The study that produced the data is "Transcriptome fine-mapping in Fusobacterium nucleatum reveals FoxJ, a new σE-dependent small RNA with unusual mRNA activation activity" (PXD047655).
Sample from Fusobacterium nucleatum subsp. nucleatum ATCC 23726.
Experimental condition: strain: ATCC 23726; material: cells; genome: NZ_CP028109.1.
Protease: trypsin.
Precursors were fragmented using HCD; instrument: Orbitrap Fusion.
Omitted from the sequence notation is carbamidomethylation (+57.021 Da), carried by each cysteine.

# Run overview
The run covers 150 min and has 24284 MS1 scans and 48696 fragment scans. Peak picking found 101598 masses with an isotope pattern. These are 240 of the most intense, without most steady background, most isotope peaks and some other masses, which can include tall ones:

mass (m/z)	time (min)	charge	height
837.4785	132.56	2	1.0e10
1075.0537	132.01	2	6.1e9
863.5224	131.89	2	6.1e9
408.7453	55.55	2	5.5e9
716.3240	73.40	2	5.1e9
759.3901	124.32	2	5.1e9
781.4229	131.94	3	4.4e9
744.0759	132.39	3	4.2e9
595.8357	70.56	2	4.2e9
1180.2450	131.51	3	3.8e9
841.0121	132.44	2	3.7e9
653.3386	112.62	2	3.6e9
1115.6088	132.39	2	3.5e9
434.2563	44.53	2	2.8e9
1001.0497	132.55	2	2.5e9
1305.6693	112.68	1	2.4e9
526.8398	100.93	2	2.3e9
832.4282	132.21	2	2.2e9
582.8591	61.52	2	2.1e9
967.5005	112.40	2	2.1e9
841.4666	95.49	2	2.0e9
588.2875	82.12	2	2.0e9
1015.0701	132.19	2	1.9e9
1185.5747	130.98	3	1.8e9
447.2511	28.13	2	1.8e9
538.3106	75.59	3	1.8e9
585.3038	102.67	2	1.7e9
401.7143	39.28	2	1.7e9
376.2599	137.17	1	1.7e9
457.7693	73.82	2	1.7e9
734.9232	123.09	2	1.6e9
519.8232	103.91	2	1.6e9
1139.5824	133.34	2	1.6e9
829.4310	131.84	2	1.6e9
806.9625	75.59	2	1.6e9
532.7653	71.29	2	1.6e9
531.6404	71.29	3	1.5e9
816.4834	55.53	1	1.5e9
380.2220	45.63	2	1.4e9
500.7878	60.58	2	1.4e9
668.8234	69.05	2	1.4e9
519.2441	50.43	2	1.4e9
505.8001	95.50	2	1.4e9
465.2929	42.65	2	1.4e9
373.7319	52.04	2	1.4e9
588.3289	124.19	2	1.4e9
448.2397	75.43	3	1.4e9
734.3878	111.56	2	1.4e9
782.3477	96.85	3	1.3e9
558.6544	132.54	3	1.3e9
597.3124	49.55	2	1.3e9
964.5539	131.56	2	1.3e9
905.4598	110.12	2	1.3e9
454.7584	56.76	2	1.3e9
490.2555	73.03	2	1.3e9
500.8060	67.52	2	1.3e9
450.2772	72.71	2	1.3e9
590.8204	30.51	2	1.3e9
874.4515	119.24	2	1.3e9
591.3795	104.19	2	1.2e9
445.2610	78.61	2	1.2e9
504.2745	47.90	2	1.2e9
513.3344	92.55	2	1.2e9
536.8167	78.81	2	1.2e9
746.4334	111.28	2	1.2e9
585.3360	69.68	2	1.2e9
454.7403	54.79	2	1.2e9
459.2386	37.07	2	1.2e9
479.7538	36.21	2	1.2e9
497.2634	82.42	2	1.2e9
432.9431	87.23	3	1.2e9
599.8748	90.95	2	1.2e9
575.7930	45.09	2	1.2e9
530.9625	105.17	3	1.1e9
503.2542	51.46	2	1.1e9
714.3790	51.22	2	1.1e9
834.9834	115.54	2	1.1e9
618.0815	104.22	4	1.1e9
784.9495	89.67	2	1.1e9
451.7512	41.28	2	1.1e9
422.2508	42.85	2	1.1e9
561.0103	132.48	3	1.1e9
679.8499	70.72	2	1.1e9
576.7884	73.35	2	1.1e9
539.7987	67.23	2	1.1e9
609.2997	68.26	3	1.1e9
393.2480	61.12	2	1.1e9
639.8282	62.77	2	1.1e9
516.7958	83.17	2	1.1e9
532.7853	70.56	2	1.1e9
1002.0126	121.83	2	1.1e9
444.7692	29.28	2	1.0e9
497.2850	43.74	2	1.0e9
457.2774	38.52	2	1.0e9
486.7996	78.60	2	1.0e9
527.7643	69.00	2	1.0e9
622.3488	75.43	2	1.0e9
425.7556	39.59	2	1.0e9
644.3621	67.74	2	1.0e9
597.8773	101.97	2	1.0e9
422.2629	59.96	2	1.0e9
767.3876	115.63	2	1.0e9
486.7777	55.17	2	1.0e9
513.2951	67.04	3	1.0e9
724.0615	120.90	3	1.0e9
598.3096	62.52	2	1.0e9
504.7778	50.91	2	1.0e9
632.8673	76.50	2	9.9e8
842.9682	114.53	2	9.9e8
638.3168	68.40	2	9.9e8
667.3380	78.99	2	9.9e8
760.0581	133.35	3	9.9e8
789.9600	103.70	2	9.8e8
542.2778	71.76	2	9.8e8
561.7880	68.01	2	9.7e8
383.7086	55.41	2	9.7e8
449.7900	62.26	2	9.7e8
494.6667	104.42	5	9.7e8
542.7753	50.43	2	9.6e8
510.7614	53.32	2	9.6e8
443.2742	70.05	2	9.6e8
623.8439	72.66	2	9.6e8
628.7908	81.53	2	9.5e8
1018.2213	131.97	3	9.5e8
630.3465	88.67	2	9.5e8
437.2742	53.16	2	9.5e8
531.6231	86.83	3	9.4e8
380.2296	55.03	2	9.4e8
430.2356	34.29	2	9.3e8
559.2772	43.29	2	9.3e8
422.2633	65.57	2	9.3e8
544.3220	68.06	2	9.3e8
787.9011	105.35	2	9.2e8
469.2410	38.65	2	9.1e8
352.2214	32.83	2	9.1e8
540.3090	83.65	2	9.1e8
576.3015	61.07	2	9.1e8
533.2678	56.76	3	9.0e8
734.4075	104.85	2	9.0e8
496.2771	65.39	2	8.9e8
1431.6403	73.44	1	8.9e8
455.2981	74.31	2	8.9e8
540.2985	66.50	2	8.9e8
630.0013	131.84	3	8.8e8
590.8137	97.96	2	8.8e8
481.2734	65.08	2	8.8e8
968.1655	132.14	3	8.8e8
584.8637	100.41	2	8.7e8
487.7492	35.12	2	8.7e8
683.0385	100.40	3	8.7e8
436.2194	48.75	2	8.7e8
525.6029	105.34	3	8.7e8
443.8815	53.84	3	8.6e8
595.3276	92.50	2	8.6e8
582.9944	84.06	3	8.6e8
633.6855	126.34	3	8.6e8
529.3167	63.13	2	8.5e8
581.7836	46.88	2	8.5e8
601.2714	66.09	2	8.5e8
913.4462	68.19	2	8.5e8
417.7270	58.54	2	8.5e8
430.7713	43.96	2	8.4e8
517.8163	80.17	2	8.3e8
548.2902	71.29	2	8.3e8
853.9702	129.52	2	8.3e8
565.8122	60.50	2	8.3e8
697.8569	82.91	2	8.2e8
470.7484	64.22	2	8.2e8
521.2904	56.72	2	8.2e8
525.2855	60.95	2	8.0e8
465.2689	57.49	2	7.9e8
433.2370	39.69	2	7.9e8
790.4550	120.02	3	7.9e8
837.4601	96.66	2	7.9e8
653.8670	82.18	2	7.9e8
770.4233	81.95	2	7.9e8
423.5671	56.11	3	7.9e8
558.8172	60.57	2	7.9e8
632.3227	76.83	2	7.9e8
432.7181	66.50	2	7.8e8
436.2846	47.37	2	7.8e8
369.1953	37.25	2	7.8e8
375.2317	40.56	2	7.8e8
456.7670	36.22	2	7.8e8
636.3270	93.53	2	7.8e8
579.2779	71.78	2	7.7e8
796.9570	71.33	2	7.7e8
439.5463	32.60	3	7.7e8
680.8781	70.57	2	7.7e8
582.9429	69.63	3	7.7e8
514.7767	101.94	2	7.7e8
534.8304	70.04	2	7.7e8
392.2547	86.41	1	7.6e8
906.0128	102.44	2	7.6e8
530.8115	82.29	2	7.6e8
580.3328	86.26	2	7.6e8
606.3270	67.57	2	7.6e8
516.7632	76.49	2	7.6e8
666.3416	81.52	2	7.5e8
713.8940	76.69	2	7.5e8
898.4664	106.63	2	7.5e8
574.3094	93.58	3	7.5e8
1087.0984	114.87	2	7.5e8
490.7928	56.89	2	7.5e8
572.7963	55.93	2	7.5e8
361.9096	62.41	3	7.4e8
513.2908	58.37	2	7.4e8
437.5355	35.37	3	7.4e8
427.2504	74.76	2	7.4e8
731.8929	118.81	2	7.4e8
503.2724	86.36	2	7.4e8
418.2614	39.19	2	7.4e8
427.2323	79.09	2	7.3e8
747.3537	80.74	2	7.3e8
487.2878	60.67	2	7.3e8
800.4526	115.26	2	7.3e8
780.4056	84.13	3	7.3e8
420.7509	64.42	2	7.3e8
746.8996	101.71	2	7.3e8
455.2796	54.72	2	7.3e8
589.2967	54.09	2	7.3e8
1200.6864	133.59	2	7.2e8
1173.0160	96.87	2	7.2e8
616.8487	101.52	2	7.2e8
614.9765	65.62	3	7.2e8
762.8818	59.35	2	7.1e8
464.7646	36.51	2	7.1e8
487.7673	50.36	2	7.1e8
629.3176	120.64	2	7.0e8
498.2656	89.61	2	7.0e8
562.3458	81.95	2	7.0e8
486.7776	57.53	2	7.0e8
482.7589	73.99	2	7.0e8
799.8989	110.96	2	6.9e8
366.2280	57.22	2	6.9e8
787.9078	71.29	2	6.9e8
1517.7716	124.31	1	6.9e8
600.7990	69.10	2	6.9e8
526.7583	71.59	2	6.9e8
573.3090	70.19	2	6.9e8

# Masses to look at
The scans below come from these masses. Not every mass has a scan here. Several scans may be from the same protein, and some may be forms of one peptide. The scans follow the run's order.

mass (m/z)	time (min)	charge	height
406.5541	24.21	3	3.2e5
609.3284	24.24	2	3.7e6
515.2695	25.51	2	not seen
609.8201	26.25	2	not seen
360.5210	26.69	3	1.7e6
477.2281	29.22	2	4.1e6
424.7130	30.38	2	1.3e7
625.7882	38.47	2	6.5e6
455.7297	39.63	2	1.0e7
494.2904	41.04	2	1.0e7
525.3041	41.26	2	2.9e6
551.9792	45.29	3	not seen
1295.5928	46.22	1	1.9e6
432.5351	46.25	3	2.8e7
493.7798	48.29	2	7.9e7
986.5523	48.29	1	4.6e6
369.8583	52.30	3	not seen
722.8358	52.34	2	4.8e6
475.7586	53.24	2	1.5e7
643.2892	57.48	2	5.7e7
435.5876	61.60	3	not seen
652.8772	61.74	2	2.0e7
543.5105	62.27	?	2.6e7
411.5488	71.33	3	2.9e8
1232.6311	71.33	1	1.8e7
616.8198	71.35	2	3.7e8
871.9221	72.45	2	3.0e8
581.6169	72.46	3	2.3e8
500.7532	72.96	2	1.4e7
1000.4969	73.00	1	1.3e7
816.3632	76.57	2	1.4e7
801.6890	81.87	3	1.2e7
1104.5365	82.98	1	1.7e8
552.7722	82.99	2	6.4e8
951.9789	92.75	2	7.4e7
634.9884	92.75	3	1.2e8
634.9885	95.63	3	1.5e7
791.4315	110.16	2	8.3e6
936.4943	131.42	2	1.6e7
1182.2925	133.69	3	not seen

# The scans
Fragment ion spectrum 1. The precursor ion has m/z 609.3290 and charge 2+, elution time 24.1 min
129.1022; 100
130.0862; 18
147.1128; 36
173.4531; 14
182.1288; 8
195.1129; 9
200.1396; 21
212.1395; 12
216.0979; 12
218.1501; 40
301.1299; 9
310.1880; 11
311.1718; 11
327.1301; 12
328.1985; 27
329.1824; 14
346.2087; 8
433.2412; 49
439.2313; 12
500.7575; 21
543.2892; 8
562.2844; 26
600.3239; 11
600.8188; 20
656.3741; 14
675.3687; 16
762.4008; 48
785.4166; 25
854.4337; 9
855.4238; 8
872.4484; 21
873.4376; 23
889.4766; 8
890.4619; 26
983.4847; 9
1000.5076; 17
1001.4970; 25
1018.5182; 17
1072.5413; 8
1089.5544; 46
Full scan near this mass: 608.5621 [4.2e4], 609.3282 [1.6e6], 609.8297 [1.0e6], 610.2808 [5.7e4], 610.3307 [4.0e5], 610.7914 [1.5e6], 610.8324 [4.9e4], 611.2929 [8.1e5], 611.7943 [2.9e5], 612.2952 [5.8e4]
Annotated peaks: 129.10: y1-H2O | 433.24: y4 | 762.40: y7 | 1089.55: y10 | 218.15: y2 | 147.11: y1 | 328.20: b3 | 562.28: y5 | 890.46: y8 | 1001.50: y9-NH3 | 785.42: b7 | 873.44: y8-NH3 | 200.14: b2 | 872.45: b8 | 500.76: b9++ | 600.82: parent-NH3++ | 130.09: y1-NH3 | 1000.51: b9 | 1018.52: y9 | 675.37: y6 | 656.37: b6 | 329.18: y3-NH3 | 216.10: QS internal | 439.23: b4-NH3 | 311.17: b3-NH3 | 600.32: parent-H2O++ | 310.19: b3-H2O | 983.48: b9-NH3 | 854.43: b8-H2O | 182.13: b2-H2O | 346.21: y3 | 543.29: b5 | 855.42: b8-NH3
Call: KAQQSLESQAK [0.99]

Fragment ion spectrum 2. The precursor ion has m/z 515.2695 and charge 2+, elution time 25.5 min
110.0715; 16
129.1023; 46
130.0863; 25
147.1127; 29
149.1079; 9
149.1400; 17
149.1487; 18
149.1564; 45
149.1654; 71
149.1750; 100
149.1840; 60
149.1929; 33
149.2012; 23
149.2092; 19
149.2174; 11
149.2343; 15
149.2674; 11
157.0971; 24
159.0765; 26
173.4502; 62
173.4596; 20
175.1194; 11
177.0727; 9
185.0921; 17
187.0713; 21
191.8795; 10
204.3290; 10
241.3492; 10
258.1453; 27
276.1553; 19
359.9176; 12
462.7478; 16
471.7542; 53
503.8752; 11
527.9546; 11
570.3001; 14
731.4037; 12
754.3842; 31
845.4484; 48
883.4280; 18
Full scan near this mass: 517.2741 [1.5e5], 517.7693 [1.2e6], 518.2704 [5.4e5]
Annotated peaks: 471.75: y8++ | 845.45: y7 | 129.10: y1-H2O | 754.38: b7 | 147.11: y1 | 258.15: y2-H2O | 130.09: y1-NH3 | 157.10: a2 | 276.16: y2 | 883.43: b8 | 185.09: b2 | 462.75: y8-H2O++ | 731.40: y6
Call: SPNIRGEEK [0.90]

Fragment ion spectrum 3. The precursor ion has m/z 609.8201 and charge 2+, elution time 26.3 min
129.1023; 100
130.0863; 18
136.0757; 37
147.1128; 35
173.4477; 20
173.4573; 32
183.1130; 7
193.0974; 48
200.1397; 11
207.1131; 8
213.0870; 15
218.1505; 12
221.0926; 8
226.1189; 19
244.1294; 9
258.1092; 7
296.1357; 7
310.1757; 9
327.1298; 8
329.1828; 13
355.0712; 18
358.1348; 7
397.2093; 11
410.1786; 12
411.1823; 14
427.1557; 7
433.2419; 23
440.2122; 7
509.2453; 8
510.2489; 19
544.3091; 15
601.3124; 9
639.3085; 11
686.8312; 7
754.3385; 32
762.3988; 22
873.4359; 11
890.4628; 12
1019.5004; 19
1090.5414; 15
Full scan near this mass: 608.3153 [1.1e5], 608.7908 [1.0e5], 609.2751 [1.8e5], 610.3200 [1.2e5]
Relative to scan 1, the neutral mass is about 0.98 Da heavier. Recurring here: scan 1's b2, y1, y2, y4, y7 and y8. Moved by the same mass: that scan's b3 to 329.18, b8 to 873.44, y9 to 1019.50, y10 to 1090.54.
Annotated peaks: 129.10: y1-H2O | 147.11: y1 | 433.24: y4 | 762.40: y7 | 510.25: y9++ | 1019.50: y9 | 130.09: y1-NH3 | 1090.54: y10 | 329.18: b3 | 890.46: y8 | 218.15: y2 | 873.44: b8 | 200.14: b2 | 601.31: parent-NH3++ | 183.11: b2-NH3 | 440.21: b4-NH3
Call: KAQ[+0.9840]QSLESQAK [0.98]

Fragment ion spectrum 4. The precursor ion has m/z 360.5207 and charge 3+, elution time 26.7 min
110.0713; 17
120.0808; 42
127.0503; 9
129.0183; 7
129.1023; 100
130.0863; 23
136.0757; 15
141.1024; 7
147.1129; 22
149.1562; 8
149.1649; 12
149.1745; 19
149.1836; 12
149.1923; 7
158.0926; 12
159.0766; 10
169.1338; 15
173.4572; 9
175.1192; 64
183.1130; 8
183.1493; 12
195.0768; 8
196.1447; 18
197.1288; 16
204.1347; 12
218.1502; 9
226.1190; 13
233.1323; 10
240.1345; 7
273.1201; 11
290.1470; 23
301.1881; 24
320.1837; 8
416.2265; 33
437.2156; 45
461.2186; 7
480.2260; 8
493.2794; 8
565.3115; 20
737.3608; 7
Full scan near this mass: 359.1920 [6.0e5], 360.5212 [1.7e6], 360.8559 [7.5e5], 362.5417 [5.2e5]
Annotated peaks: 175.12: y1 | 437.22: y3 | 120.08: imm. F | 290.15: y2 | 565.31: y4 | 158.09: y1-NH3 | 273.12: y2-NH3 | 737.36: y6
Call: KVDGDKFDR [0.99]

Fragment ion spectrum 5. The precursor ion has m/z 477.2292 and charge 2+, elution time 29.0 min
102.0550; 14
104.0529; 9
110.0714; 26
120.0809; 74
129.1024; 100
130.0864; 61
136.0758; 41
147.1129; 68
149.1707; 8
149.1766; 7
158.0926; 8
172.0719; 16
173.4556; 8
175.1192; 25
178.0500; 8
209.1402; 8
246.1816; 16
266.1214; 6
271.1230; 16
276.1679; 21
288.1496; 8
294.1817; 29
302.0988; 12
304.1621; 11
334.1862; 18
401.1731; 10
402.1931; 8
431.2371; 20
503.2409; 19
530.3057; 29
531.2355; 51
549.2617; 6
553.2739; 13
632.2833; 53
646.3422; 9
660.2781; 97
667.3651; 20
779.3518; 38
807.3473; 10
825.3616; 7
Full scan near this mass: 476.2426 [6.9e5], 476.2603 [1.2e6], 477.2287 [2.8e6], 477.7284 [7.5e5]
Annotated peaks: 129.10: y1-H2O | 660.28: b5 | 120.08: imm. F | 147.11: y1 | 130.09: y1-NH3 | 632.28: a5 | 531.24: b4 | 779.35: a6 | 294.18: y2 | 503.24: a4 | 271.12: b2-NH3 | 102.06: imm. E | 807.35: b6 | 104.05: imm. M | 402.19: b3 | 288.15: b2 | 266.12: b4++
Call: MRNEEFK [0.99]

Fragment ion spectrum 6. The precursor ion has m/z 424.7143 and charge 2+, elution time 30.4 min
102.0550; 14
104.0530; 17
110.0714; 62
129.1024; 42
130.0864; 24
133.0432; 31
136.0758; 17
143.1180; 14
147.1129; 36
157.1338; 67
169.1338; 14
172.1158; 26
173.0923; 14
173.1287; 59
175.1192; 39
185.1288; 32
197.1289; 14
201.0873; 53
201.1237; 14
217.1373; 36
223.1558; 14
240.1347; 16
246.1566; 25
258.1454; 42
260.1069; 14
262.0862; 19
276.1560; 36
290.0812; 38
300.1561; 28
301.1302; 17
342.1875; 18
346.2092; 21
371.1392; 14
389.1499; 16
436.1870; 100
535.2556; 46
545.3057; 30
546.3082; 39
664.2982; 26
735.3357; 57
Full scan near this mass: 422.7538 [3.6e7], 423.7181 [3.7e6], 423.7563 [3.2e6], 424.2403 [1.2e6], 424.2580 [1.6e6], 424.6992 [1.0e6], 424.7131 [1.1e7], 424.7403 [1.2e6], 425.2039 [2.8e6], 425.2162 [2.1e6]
Annotated peaks: 436.19: y3 | 157.13: a2 | 735.34: y6 | 535.26: y4 | 129.10: y1-H2O | 258.15: y2-H2O | 147.11: y1 | 276.16: y2 | 185.13: b2 | 133.04: imm. C(cam) | 300.16: AEV internal | 664.30: y5 | 130.09: y1-NH3 | 389.15: EVC internal | 102.06: imm. E | 371.14: EVC-H2O internal
Call: IAEVCEK [0.99]

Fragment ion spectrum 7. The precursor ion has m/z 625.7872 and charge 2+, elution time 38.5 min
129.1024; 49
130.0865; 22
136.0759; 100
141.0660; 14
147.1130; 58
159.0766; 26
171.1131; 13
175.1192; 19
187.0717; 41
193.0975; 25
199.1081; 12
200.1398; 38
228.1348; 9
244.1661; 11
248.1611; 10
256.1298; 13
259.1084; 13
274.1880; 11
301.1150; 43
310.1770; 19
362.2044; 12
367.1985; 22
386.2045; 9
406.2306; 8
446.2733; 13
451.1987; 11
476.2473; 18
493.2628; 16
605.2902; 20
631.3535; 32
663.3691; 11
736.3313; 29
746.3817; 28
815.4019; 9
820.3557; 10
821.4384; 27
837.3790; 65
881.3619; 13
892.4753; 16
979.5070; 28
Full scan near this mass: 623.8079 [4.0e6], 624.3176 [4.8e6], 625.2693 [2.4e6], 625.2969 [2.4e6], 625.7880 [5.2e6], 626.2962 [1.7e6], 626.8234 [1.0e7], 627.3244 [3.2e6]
Annotated peaks: 837.38: y7 | 147.11: y1 | 129.10: y1-H2O | 301.12: b3 | 187.07: b2 | 736.33: y6 | 159.08: a2 | 130.09: y1-NH3 | 605.29: y5 | 476.25: y4 | 362.20: y3 | 820.36: y7-NH3 | 248.16: y2
Call: GENITMENNTK [0.99]

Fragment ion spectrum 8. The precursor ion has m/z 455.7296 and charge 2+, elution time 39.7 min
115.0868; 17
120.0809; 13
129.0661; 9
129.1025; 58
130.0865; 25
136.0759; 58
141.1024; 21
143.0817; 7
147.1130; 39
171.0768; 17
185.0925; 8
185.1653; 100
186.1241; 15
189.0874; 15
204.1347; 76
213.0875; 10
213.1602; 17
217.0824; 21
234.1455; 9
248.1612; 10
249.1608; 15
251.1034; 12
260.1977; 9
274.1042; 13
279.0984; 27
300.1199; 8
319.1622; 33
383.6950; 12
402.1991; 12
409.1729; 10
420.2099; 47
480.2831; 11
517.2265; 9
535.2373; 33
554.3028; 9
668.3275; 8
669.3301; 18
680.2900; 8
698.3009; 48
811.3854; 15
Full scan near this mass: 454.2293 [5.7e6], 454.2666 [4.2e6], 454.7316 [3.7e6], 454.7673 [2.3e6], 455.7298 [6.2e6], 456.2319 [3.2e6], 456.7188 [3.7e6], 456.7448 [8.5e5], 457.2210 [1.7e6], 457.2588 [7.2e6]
Annotated peaks: 185.17: a2 | 204.13: y2 | 129.10: y1-H2O | 136.08: imm. Y | 698.30: y6 | 420.21: y4 | 147.11: y1 | 535.24: y5 | 319.16: y3 | 279.10: YD internal | 130.09: y1-NH3 | 217.08: DT internal | 213.16: b2 | 186.12: y2-H2O | 189.09: DT-CO internal | 811.39: y7 | 274.10: TDG internal | 402.20: y4-H2O | 251.10: YD-CO internal | 517.23: y5-H2O | 680.29: y6-H2O
Call: VLYDTDGK [0.99]

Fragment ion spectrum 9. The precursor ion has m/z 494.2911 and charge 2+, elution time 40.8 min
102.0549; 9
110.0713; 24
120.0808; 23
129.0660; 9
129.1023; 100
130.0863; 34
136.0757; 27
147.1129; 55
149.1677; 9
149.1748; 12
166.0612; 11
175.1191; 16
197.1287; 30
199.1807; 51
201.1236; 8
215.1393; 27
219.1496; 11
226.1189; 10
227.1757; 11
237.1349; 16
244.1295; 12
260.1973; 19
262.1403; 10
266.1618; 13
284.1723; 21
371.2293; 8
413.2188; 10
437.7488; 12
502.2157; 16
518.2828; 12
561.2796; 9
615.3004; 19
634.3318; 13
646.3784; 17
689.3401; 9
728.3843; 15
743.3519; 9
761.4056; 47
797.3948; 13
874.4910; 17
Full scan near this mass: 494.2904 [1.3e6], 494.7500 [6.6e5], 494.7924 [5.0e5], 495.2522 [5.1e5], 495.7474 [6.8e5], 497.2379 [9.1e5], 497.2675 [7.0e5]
Annotated peaks: 129.10: y1-H2O | 147.11: y1 | 199.18: a2 | 761.41: y6 | 130.09: y1-NH3 | 260.20: y2 | 874.49: y7 | 646.38: y5 | 502.22: DKEE internal | 728.38: b6 | 437.75: y7++ | 518.28: y4 | 227.18: b2 | 102.05: imm. E | 371.23: y3-H2O
Call: LLDKEEIK [0.99]

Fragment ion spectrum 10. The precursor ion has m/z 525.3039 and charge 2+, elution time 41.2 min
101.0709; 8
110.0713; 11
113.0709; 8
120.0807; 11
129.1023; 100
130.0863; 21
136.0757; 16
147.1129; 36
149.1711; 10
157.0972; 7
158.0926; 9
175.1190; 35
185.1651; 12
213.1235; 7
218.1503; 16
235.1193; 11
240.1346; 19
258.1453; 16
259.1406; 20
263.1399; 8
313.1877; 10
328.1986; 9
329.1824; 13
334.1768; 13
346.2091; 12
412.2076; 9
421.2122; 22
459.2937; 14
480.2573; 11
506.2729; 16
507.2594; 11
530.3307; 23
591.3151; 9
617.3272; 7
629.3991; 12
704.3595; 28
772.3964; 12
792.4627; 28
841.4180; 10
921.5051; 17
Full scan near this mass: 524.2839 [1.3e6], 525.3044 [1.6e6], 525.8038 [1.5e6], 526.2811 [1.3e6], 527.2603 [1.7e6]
Annotated peaks: 129.10: y1-H2O | 147.11: y1 | 792.46: y7 | 530.33: y5 | 421.21: b3 | 130.09: y1-NH3 | 240.13: b2-H2O | 921.51: y8 | 136.08: imm. Y | 258.15: b2 | 218.15: y2 | 459.29: y4 | 329.18: y3-NH3 | 334.18: YVA internal | 629.40: y6 | 346.21: y3 | 313.19: ALQ internal | 591.32: b5 | 328.20: y3-H2O | 263.14: YV internal | 101.07: imm. Q
Call: KEYVALQAK [0.99]

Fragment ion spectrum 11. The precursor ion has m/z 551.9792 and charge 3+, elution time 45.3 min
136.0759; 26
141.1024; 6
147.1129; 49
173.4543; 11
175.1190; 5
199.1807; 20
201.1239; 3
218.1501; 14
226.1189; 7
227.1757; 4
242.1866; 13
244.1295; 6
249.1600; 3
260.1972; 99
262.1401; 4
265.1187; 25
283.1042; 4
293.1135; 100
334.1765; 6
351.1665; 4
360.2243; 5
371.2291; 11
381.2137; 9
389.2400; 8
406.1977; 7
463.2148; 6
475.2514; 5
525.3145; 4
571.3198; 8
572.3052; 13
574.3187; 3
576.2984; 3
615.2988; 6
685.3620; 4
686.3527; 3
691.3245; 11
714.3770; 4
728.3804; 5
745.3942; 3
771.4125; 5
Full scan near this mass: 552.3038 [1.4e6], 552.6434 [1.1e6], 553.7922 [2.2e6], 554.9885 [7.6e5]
Against scan 9, the neutral mass is about 666.35 Da heavier. Shared peaks include that scan's b2, b6 and y1.
Annotated peaks: 147.11: y1 | 199.18: a2 | 571.32: y5 | 360.22: y3 | 728.38: b6 | 685.36: y6 | 227.18: b2 | 714.38: y12++
Call: LLDKEEIKNPNNVK [0.85]

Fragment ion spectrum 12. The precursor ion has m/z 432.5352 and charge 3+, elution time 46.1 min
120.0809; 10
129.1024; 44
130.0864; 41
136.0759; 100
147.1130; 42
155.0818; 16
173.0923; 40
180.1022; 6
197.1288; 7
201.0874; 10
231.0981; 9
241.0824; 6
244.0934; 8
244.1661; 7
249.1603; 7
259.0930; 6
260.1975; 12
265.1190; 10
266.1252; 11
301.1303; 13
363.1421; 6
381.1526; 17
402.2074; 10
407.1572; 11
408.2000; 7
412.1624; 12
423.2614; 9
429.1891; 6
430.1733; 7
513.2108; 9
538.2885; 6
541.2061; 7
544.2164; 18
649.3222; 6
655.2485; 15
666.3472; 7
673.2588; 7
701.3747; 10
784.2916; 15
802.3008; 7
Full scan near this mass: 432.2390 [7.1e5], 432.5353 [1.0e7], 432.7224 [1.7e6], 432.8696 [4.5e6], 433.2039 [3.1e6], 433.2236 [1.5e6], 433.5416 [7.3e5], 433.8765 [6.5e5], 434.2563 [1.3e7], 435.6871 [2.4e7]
Annotated peaks: 136.08: imm. Y | 129.10: y1-H2O | 147.11: y1 | 130.09: y1-NH3 | 173.09: a2 | 544.22: YHQD internal | 381.15: HQD internal | 301.13: YH internal | 412.16: EYH-H2O internal | 260.20: y2 | 407.16: QDY internal | 266.13: HQ internal | 201.09: b2 | 402.21: y6++ | 423.26: y3 | 231.10: EE-CO internal | 244.09: QD internal | 666.35: y5 | 430.17: EYH internal | 538.29: y4 | 259.09: EE internal | 241.08: EE-H2O internal | 649.32: y5-NH3 | 429.19: YHQ internal
Call: AEEYHQDYLK [0.99]

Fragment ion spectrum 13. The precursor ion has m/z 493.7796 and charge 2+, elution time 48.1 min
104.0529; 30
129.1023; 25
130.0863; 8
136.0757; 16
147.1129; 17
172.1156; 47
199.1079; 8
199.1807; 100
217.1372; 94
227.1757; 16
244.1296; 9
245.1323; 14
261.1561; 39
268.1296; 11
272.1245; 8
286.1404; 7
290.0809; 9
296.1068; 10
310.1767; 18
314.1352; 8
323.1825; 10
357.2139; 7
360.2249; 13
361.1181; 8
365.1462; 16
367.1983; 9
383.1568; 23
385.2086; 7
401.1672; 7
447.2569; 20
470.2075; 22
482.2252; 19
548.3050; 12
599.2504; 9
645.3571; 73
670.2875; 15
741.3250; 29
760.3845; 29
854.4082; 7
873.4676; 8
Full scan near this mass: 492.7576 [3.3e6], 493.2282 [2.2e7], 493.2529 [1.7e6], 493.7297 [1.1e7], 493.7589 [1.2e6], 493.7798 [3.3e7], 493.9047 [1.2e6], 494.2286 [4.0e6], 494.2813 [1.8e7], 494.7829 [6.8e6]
Annotated peaks: 199.18: a2 | 645.36: y6 | 261.16: y2 | 760.38: y7 | 129.10: y1-H2O | 447.26: y4 | 147.11: y1 | 227.18: b2 | 360.22: y3 | 548.31: y5 | 268.13: PTS-H2O internal | 323.18: y6++ | 244.13: y2-NH3 | 130.09: y1-NH3 | 873.47: y8 | 314.14: DPT internal | 199.11: PT internal | 401.17: DPTS internal | 286.14: PTS internal | 385.21: PTSV internal
Call: IIDPTSVNK [0.99]
Probably mixed in: MLAAECYK [z=2] - 245.13: b2 | 310.18: y2 | 470.21: y3 | 599.25: y4 | 670.29: y5 | 741.33: y6 | 854.41: y7

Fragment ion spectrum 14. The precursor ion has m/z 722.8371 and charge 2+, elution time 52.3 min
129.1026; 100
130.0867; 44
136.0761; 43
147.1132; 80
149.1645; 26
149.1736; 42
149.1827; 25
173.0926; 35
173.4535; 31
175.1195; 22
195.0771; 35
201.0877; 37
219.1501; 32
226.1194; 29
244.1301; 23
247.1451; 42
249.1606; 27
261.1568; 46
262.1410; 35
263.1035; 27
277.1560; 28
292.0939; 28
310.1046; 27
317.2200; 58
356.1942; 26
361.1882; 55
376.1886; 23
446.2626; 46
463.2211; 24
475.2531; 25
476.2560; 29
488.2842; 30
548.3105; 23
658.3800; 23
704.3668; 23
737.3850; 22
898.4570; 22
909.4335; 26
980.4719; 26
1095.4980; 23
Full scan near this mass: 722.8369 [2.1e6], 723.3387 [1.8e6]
Annotated peaks: 129.10: y1-H2O | 147.11: y1 | 261.16: y2 | 130.09: y1-NH3 | 136.08: imm. Y | 195.08: b2-NH3 | 488.28: y4 | 310.10: b3-NH3 | 244.13: y2-NH3 | 898.46: y7
Call: NPN[+0.9840]GYCHINLNK [0.75]; or N[+0.9840]PNGYCHINLNK [0.05]
Localization is not certain.

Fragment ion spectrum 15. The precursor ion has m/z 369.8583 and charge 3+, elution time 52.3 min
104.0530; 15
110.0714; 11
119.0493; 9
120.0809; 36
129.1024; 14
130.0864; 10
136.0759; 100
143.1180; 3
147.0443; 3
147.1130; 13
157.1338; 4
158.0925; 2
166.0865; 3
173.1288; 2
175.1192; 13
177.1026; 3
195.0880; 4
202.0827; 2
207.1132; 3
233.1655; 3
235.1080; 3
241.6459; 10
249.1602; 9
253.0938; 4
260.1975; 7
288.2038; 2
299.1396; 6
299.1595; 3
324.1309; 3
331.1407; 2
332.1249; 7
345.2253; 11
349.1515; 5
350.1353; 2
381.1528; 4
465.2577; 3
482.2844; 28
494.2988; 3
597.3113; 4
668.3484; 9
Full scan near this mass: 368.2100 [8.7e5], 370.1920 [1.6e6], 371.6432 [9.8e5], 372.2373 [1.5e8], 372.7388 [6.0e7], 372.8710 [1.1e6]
Annotated peaks: 136.08: imm. Y | 482.28: y4 | 175.12: y1 | 345.23: y3 | 110.07: imm. H | 241.65: y4++ | 668.35: y6 | 299.14: a2 | 597.31: y5 | 381.15: ADHG internal | 195.09: HG internal | 253.09: DH internal | 299.16: y5++ | 324.13: ADH internal | 465.26: y4-NH3 | 158.09: y1-NH3 | 288.20: y2
Call: YYIADHGIR [0.99]

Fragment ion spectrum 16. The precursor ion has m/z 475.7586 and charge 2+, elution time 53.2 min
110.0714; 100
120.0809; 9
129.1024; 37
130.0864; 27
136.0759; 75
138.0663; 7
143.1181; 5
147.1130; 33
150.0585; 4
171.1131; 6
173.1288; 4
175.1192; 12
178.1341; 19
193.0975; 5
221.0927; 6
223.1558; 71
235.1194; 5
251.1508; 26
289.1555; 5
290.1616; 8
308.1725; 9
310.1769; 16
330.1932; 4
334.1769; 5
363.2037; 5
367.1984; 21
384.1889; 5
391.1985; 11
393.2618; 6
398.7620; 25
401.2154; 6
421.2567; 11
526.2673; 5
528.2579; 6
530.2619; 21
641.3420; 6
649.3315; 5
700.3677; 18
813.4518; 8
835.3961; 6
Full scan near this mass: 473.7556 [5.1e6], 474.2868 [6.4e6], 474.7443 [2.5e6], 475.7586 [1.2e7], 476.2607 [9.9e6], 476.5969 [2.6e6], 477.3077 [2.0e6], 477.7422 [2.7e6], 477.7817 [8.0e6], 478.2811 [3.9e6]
Annotated peaks: 110.07: imm. H | 136.08: imm. Y | 223.16: a2 | 129.10: y1-H2O | 147.11: y1 | 130.09: y1-NH3 | 251.15: b2 | 530.26: y4 | 367.20: y3 | 700.37: y6 | 310.18: y2 | 421.26: b4 | 391.20: GIYG internal | 308.17: b3 | 290.16: b3-H2O | 813.45: y7 | 641.34: b6 | 171.11: IG internal | 393.26: a4 | 221.09: YG internal | 143.12: IG-CO internal | 334.18: GIY internal | 193.10: YG-CO internal
Call: HIGIYGYK [0.99]

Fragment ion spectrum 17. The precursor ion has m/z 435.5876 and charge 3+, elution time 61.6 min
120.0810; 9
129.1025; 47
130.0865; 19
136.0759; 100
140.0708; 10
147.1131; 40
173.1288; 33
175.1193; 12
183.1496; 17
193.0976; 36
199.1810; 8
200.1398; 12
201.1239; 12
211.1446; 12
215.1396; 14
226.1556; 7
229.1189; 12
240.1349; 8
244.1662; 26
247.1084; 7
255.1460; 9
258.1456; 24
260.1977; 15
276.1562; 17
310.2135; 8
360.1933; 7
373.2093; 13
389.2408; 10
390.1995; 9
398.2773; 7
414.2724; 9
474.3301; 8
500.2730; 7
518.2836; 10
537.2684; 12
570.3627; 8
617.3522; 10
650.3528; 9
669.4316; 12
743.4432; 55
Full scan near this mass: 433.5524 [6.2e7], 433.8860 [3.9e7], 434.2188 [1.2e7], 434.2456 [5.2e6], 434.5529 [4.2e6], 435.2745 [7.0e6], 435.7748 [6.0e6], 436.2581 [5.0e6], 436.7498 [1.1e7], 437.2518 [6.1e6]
Annotated peaks: 136.08: imm. Y | 129.10: y1-H2O | 147.11: y1 | 258.15: y2-H2O | 130.09: y1-NH3 | 276.16: y2 | 617.35: y5 | 518.28: y4 | 389.24: y3 | 310.21: PIV internal | 500.27: y4-H2O
Call: YSKPIVVEIEK [0.99]

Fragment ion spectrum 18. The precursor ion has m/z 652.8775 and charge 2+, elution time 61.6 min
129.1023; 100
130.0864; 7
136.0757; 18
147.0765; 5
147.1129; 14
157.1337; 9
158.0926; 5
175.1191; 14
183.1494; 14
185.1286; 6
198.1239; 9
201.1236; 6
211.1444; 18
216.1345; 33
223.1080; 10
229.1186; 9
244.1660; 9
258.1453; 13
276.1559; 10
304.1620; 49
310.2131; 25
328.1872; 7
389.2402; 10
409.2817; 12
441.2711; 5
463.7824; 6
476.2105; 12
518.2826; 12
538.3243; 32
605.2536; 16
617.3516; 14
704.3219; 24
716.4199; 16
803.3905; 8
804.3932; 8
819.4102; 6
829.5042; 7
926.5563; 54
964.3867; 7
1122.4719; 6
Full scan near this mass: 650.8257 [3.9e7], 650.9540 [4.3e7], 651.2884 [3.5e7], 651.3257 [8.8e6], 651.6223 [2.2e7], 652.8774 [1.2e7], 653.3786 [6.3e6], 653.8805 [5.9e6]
Same neutral mass as scan 17, in a different charge state and at about the same time. Shared peaks include that scan's y1, y2, y3, y4 and y5.
Annotated peaks: 129.10: y1-H2O | 926.56: y8 | 538.32: PIVVE internal | 310.21: PIV internal | 136.08: imm. Y | 716.42: y6 | 147.11: y1 | 617.35: y5 | 258.15: y2-H2O | 518.28: y4 | 409.28: PIVV internal | 276.16: y2 | 223.11: a2 | 389.24: y3 | 130.09: y1-NH3 | 328.19: VVE internal | 829.50: y7 | 463.78: y8++ | 441.27: IVVE internal
Call: YSKPIVVEIEK [0.99]

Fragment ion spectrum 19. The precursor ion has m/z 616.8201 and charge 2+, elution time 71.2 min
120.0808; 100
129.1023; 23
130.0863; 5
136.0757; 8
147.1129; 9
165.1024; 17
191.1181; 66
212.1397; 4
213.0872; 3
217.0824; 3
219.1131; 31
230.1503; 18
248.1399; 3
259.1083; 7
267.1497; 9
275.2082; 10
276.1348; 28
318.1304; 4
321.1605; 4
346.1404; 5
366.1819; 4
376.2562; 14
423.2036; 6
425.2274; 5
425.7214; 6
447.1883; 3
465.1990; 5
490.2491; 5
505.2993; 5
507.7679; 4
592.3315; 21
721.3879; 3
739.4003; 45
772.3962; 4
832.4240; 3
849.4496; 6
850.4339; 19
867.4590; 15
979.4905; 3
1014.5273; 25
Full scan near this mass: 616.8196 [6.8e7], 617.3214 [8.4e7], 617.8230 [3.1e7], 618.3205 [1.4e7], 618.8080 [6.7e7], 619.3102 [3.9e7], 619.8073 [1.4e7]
Annotated peaks: 120.08: imm. F | 191.12: a2 | 739.40: y6 | 219.11: b2 | 276.13: FQ internal | 1014.53: y8 | 129.10: y1-H2O | 592.33: y5 | 850.43: y7-NH3 | 230.15: TK internal | 867.46: y7 | 376.26: y3 | 275.21: y2 | 147.11: y1 | 849.45: y7-H2O | 423.20: FFQ internal | 425.72: y7-NH3++ | 465.20: FSET internal | 130.09: y1-NH3 | 425.23: y7-H2O++ | 505.30: y4 | 318.13: SET internal | 366.18: b3 | 507.77: y8++ | 212.14: TK-H2O internal | 721.39: y6-H2O | 248.14: FQ-CO internal | 217.08: SE internal
Call: AFFQFSETKK [0.99]

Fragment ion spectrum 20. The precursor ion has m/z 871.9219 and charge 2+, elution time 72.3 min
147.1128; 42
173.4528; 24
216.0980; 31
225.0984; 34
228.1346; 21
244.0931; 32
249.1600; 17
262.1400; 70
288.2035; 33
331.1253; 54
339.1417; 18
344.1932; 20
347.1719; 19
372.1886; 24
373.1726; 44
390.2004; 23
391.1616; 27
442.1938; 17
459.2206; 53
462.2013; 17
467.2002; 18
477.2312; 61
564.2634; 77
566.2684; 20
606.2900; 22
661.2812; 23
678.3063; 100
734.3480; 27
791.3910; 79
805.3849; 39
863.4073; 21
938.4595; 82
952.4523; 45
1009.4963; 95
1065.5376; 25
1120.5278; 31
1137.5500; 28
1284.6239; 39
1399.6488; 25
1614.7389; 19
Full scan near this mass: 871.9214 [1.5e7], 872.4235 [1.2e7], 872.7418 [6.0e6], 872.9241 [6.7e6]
Annotated peaks: 678.31: y6 | 1009.50: y9 | 938.46: y8 | 791.39: y7 | 564.26: y5 | 262.14: y2 | 477.23: y4 | 331.13: SQD internal | 459.22: b4 | 952.45: b8 | 373.17: y3-NH3 | 147.11: y1 | 1284.62: y11 | 805.38: b7 | 244.09: QD internal | 216.10: SQ internal | 1120.53: y10-NH3 | 1137.55: y10 | 391.16: QDF internal | 734.35: b6 | 1399.65: y12 | 1065.54: b9 | 372.19: y3-H2O | 390.20: y3 | 661.28: y6-NH3 | 606.29: b5 | 228.13: LN internal | 863.41: parent-NH3++ | 344.19: b3 | 1614.74: y14 | 347.17: FQA internal | 442.19: b4-NH3 | 462.20: DFQA internal
Call: KSQDFQAFLNSSQDK [0.99]

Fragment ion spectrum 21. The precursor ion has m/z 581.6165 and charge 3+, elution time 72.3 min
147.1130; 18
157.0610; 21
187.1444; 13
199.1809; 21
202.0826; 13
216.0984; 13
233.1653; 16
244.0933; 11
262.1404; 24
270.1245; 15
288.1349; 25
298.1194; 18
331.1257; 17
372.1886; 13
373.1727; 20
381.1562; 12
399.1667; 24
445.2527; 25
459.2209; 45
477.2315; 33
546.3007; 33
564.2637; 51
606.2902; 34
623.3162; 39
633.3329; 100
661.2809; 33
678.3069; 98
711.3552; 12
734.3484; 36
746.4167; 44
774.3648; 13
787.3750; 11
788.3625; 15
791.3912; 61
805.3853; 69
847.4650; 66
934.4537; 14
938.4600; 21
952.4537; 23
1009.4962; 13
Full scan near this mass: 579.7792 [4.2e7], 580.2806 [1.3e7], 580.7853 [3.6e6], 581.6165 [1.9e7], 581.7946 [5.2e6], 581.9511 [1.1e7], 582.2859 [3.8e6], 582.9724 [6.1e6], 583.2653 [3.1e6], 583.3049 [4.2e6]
Same neutral mass as scan 20, in a different charge state and at about the same time. Shared peaks include that scan's y1, y2, y4, y5, y6, y7, y8 and y9.
Annotated peaks: 678.31: y6 | 805.39: b7 | 791.39: y7 | 564.26: y5 | 459.22: b4 | 734.35: b6 | 606.29: b5 | 661.28: y6-NH3 | 477.23: y4 | 262.14: y2 | 952.45: b8 | 938.46: y8 | 373.17: y3-NH3 | 147.11: y1 | 331.13: SQD internal | 788.36: b7-NH3 | 202.08: NS internal | 1009.50: y9 | 372.19: y3-H2O | 216.10: SQ internal | 774.36: y7-NH3 | 787.38: b7-H2O | 244.09: QD internal
Call: KSQDFQAFLNSSQDK [0.99]

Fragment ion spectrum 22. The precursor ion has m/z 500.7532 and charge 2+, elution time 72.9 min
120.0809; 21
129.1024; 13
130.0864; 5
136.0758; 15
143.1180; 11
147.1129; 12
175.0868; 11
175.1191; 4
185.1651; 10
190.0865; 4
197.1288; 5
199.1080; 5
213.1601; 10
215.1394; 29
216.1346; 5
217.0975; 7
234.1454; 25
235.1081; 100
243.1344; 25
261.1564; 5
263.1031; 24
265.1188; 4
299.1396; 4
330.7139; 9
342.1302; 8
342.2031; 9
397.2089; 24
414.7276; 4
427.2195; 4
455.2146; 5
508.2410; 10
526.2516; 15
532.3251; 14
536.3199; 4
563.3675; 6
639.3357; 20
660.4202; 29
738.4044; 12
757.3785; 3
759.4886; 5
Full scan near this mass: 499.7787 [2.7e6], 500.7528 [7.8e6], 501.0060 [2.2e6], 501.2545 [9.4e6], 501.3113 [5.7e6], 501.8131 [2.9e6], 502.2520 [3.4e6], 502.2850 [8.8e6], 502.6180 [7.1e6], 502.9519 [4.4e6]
Annotated peaks: 235.11: a2 | 215.14: IE-CO internal | 234.15: y2 | 243.13: IE internal | 263.10: b2 | 397.21: y3 | 120.08: imm. F | 639.34: y5 | 136.08: imm. Y | 526.25: y4 | 129.10: y1-H2O | 147.11: y1 | 738.40: y6 | 213.16: VI internal | 185.17: VI-CO internal | 508.24: y4-H2O | 342.20: VIE internal | 216.13: y2-H2O | 130.09: y1-NH3
Call: DFVIEYSK [0.99]

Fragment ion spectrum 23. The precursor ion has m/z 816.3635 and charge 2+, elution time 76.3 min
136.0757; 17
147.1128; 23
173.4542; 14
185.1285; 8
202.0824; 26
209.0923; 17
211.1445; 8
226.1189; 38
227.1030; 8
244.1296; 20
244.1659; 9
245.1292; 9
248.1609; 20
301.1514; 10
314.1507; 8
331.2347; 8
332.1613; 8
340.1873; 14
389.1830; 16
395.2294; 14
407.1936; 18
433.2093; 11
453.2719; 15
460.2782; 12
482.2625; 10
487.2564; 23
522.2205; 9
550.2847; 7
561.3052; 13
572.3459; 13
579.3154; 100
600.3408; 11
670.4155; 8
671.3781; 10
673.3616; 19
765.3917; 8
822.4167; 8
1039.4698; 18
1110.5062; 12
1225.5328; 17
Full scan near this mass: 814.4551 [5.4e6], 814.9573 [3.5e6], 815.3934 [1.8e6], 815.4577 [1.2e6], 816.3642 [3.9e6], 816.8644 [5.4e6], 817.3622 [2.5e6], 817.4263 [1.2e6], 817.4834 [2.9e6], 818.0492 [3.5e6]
Annotated peaks: 579.32: y5 | 226.12: b2-H2O | 147.11: y1 | 244.13: b2 | 248.16: y2 | 1039.47: y9 | 407.19: b3 | 136.08: imm. Y | 1225.53: y11 | 389.18: b3-H2O | 395.23: y3 | 561.31: y5-H2O | 1110.51: y10 | 433.21: PSFT internal | 482.26: y4 | 522.22: b4 | 822.42: y7 | 314.15: PSF-H2O internal | 765.39: y6 | 332.16: PSF internal | 227.10: b2-NH3
Call: DKYDAGCGWPSFTK [0.99]

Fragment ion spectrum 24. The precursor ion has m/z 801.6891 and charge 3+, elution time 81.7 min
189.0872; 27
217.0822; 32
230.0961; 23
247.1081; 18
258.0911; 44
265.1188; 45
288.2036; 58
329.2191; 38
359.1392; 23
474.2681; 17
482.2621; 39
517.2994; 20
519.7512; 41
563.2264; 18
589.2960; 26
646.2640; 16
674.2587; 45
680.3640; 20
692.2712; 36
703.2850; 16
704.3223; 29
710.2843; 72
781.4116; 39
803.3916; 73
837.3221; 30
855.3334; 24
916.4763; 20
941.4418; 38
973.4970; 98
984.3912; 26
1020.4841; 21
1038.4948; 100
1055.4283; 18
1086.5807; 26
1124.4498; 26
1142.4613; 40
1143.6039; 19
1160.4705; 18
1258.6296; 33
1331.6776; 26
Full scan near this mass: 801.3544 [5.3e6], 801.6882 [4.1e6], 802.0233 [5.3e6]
Annotated peaks: none
Call: unassigned

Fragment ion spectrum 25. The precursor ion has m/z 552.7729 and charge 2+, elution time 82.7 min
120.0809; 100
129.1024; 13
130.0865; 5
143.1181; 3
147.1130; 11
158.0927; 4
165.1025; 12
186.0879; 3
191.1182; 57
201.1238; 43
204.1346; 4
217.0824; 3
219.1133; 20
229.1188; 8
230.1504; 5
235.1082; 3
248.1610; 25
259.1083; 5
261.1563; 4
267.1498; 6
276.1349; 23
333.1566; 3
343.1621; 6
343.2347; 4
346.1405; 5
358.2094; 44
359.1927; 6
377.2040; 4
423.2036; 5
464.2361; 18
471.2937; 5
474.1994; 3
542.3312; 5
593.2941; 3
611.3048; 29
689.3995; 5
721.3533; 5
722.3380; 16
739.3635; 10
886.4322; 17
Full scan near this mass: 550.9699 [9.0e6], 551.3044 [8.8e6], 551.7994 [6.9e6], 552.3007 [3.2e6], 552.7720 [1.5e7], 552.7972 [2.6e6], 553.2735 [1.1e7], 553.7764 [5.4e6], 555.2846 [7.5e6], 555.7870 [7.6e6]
Compared with scan 19, this peptide measures about 128.09 Da lighter. Shared peaks include that scan's b2 and y1. Moved by the same mass: that scan's y3 to 248.16 (y2 here), y4 to 377.20 (y3 here), y5 to 464.24 (y4 here), y6 to 611.30 (y5 here), y7 to 739.36 (y6 here).
Annotated peaks: 120.08: imm. F | 191.12: a2 | 611.30: y5 | 248.16: y2 | 276.13: FQ internal | 219.11: b2 | 464.24: y4 | 886.43: y7 | 722.34: y6-NH3 | 129.10: y1-H2O | 147.11: y1 | 739.36: y6 | 359.19: y3-H2O | 721.35: y6-H2O | 230.15: y2-H2O | 130.09: y1-NH3 | 423.20: FFQ internal | 377.20: y3 | 217.08: SE internal | 593.29: y5-H2O | 235.11: FS internal
Call: AFFQFSETK [0.99]
Probably mixed in: DINAFALPGGK [z=2] - 204.13: y2 | 229.12: b2 | 261.16: y3 | 343.16: b3 | 358.21: y4 | 471.29: y5 | 542.33: y6 | 689.40: y7

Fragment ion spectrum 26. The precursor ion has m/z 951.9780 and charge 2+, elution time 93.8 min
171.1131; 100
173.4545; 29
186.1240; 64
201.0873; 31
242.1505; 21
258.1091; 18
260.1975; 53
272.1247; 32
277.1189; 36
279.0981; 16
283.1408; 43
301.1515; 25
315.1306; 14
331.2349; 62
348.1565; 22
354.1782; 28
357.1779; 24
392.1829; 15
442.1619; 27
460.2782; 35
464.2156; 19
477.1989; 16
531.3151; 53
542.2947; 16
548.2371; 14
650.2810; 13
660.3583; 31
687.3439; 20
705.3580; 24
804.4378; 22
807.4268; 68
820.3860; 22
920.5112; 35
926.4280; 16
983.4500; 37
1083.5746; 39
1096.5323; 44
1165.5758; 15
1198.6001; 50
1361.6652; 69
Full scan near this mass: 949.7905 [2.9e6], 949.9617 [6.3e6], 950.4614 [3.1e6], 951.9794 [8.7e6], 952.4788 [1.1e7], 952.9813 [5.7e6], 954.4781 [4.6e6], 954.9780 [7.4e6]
Annotated peaks: 171.11: b2 | 1361.67: y11 | 807.43: y7 | 186.12: GK internal | 331.23: y3 | 531.32: y5 | 260.20: y2 | 1198.60: y10 | 1096.53: b10 | 1083.57: y9 | 983.45: b9 | 277.12: FE internal | 460.28: y4 | 920.51: y8 | 272.12: AEA internal | 201.09: EA internal | 660.36: y6 | 442.16: YDY internal | 301.15: DGK internal | 357.18: b4 | 705.36: b7 | 348.16: FEA internal | 820.39: b8 | 242.15: b3 | 687.34: b7-H2O | 464.22: DGKY internal | 258.11: AAD internal | 477.20: FEAE internal | 279.10: YD internal | 542.29: b6 | 392.18: DYI internal | 315.13: AADG internal
Call: VAADGKYDYIFEAEALK [0.99]

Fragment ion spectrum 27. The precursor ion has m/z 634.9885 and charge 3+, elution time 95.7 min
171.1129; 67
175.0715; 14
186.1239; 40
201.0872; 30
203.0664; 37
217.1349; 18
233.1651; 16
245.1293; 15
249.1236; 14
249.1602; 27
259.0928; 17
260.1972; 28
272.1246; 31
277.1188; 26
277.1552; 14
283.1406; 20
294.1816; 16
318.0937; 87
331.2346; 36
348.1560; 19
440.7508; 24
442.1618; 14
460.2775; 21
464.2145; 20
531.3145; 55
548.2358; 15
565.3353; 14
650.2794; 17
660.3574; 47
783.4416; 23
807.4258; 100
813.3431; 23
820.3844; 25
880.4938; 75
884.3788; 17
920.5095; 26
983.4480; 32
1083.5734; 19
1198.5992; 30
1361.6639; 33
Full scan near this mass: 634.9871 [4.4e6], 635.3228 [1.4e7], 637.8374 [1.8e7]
The same neutral mass as scan 26, at another charge, but 2 min later. The peaks in common include that scan's y4, y5, y6, y7, y8, y9, y10 and y11.
Annotated peaks: 807.43: y7 | 171.11: b2 | 531.31: y5 | 660.36: y6 | 186.12: GK internal | 331.23: y3 | 1361.66: y11 | 983.45: b9 | 272.12: AEA internal | 1198.60: y10 | 201.09: EA internal | 260.20: y2 | 249.16: YI-CO internal | 277.12: FE internal | 920.51: y8 | 820.38: b8 | 460.28: y4 | 464.21: DGKY internal | 348.16: FEA internal | 1083.57: y9 | 249.12: FE-CO internal | 277.16: YI internal | 442.16: YDY internal
Call: VAADGKYDYIFEAEALK [0.99]

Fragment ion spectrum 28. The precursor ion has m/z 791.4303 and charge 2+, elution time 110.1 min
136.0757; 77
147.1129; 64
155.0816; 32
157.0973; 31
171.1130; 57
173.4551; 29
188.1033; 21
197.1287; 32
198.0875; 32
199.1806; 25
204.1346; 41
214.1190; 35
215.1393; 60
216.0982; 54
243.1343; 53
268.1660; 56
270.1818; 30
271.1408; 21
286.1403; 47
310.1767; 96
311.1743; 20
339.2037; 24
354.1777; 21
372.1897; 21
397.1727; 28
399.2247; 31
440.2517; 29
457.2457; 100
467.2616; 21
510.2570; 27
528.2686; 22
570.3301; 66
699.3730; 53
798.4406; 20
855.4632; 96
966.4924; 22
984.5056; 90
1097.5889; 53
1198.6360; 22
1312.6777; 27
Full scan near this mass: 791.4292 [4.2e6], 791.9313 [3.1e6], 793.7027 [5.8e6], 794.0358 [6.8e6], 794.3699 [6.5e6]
Annotated peaks: 457.25: y3 | 310.18: y2 | 855.46: y7 | 984.51: y8 | 136.08: imm. Y | 570.33: y4 | 147.11: y1 | 215.14: TL internal | 171.11: b2 | 216.10: NT internal | 1097.59: y9 | 243.13: LE internal | 699.37: y5 | 286.14: EGV internal | 214.12: VN internal | 198.09: NT-H2O internal | 197.13: TL-H2O internal | 399.22: LEGV internal | 157.10: GV internal | 270.18: b3 | 1312.68: y11 | 1198.64: y10 | 966.49: y8-H2O | 467.26: b5-H2O | 271.14: GVN internal | 188.10: NT-CO internal | 372.19: GVNT internal | 798.44: y6
Call: LGVNTLEGVELFYK [0.99]

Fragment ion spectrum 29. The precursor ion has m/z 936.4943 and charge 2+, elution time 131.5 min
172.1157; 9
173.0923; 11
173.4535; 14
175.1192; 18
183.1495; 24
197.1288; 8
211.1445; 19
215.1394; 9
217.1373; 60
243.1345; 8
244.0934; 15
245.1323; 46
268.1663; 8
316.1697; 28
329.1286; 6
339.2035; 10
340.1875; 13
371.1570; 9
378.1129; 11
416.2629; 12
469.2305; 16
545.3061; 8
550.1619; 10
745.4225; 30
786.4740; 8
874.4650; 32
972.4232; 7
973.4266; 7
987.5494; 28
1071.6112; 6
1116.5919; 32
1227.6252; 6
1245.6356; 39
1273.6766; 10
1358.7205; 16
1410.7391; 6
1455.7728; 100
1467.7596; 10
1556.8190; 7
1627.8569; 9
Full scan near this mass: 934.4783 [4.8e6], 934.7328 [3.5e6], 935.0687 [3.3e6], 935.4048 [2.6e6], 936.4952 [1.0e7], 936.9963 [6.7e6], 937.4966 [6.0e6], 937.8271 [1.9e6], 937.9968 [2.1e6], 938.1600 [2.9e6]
Annotated peaks: 1455.77: y12 | 217.14: a2 | 245.13: b2 | 1245.64: y10 | 874.47: y7 | 1116.59: y9 | 745.42: y6 | 316.17: b3 | 987.55: y8 | 183.15: PL-CO internal | 211.14: PL internal | 175.12: y1 | 469.23: PLEE internal | 1358.72: y11 | 340.19: PLE internal | 416.26: y3 | 173.09: AT internal | 215.14: LE-CO internal | 1627.86: y14 | 243.13: LE internal | 545.31: y4 | 1556.82: y13 | 1227.63: y10-H2O
Call: MLATPLEEIESLEQLR [0.99]
Probably mixed in: DSVSVGVVATLSDIGHSDLSINQLLDR [z=3] - 1071.61: y9 | 1273.68: y11 | 1410.74: y12 | 1467.76: y13

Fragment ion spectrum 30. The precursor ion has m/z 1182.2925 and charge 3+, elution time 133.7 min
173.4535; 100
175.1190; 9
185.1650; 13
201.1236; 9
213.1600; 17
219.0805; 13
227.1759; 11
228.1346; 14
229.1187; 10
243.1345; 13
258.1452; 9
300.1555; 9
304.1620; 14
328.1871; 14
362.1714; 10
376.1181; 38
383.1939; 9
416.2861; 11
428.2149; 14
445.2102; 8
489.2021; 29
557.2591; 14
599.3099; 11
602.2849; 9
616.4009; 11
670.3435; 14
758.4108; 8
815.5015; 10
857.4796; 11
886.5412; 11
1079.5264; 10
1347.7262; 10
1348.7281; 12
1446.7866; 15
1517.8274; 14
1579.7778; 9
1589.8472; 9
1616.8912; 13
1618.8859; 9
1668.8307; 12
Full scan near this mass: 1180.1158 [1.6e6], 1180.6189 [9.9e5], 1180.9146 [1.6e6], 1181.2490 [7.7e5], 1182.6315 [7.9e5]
Annotated peaks: none
Call: unidentified

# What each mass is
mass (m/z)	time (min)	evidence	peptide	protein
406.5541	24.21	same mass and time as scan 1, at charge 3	KAQQSLESQAK	Outer membrane protein (D5REY2)
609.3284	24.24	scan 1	KAQQSLESQAK	Outer membrane protein (D5REY2)
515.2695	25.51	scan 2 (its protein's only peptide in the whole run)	SPNIRGEEK	Phosphoenolpyruvate-dependent sugar phosphotransferase system, EIIA 2 (D5RBE5) (rests on one peptide)
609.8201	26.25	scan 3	KAQ[+0.9840]QSLESQAK	Outer membrane protein (D5REY2)
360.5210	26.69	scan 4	KVDGDKFDR	spoVG
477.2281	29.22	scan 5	MRNEEFK	spoVG
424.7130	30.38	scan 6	IAEVCEK	kdsB
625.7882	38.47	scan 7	GENITMENNTK	msrB
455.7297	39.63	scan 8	VLYDTDGK	msrB
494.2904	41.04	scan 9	LLDKEEIK	kdsB (or a close relative)
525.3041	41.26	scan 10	KEYVALQAK	Outer membrane protein (D5REY2)
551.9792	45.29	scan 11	LLDKEEIKNPNNVK	kdsB (or a close relative)
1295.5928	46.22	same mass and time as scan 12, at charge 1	AEEYHQDYLK	msrB
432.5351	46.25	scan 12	AEEYHQDYLK	msrB
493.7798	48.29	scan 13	IIDPTSVNK	msrB
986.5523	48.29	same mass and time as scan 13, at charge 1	IIDPTSVNK	msrB
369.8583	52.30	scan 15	YYIADHGIR	ATPase (D5RAV5)
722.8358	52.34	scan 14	NPN[+0.9840]GYCHINLNK (uncertain)	msrB, if the peptide is right
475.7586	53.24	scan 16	HIGIYGYK	kdsB
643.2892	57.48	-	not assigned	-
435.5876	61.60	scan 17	YSKPIVVEIEK	msrB
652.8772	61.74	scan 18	YSKPIVVEIEK	msrB
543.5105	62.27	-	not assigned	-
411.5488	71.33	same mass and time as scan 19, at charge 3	AFFQFSETKK	Outer membrane protein (D5REY2)
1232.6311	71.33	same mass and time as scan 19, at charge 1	AFFQFSETKK	Outer membrane protein (D5REY2)
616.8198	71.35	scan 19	AFFQFSETKK	Outer membrane protein (D5REY2)
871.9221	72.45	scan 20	KSQDFQAFLNSSQDK	Outer membrane protein (D5REY2)
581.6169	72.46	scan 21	KSQDFQAFLNSSQDK	Outer membrane protein (D5REY2)
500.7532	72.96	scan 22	DFVIEYSK	kdsB
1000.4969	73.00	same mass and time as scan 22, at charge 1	DFVIEYSK	kdsB
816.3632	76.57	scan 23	DKYDAGCGWPSFTK	msrB
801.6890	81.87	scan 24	not assigned	-
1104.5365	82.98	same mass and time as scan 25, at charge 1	AFFQFSETK	Outer membrane protein (D5REY2)
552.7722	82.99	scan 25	AFFQFSETK	Outer membrane protein (D5REY2)
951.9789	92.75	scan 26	VAADGKYDYIFEAEALK	Outer membrane protein (D5REY2)
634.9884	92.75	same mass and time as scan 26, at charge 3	VAADGKYDYIFEAEALK	Outer membrane protein (D5REY2)
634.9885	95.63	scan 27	VAADGKYDYIFEAEALK	Outer membrane protein (D5REY2)
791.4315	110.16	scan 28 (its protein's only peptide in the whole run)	LGVNTLEGVELFYK	Hydrolase (D5RAW0) (rests on one peptide)
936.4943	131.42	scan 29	MLATPLEEIESLEQLR	kdsB
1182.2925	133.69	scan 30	not assigned	-

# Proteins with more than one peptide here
- Scans 1, 3, 10, 19, 20, 21, 25, 26 and 27: 6 peptides of Outer membrane protein (HMPREF0397_1767, D5REY2). These scans cover residues 29-48, 63-71, 86-100 and 123-139 of its 157 residues.
- Scans 4 and 5: 2 peptides of Putative septation protein SpoVG (spoVG, Q8RH88). These scans cover residues 10-18 and 54-60 of its 93 residues.
- Scans 6, 9, 11, 16, 22 and 29: 6 peptides of 3-deoxy-manno-octulosonate cytidylyltransferase (kdsB, Q8RFA8). These scans cover residues 79-85, 129-142, 173-180 and 182-205 of its 245 residues. 2 of the peptides could also come from a close relative.
- Scans 7, 8, 12, 13, 17, 18 and 23: 6 peptides of Multifunctional fusion protein (msrB, D5RDT2). These scans cover residues 121-128, 171-181, 257-265, 300-310, 317-326 and 406-419 of its 494 residues. Scan 14 may belong here too.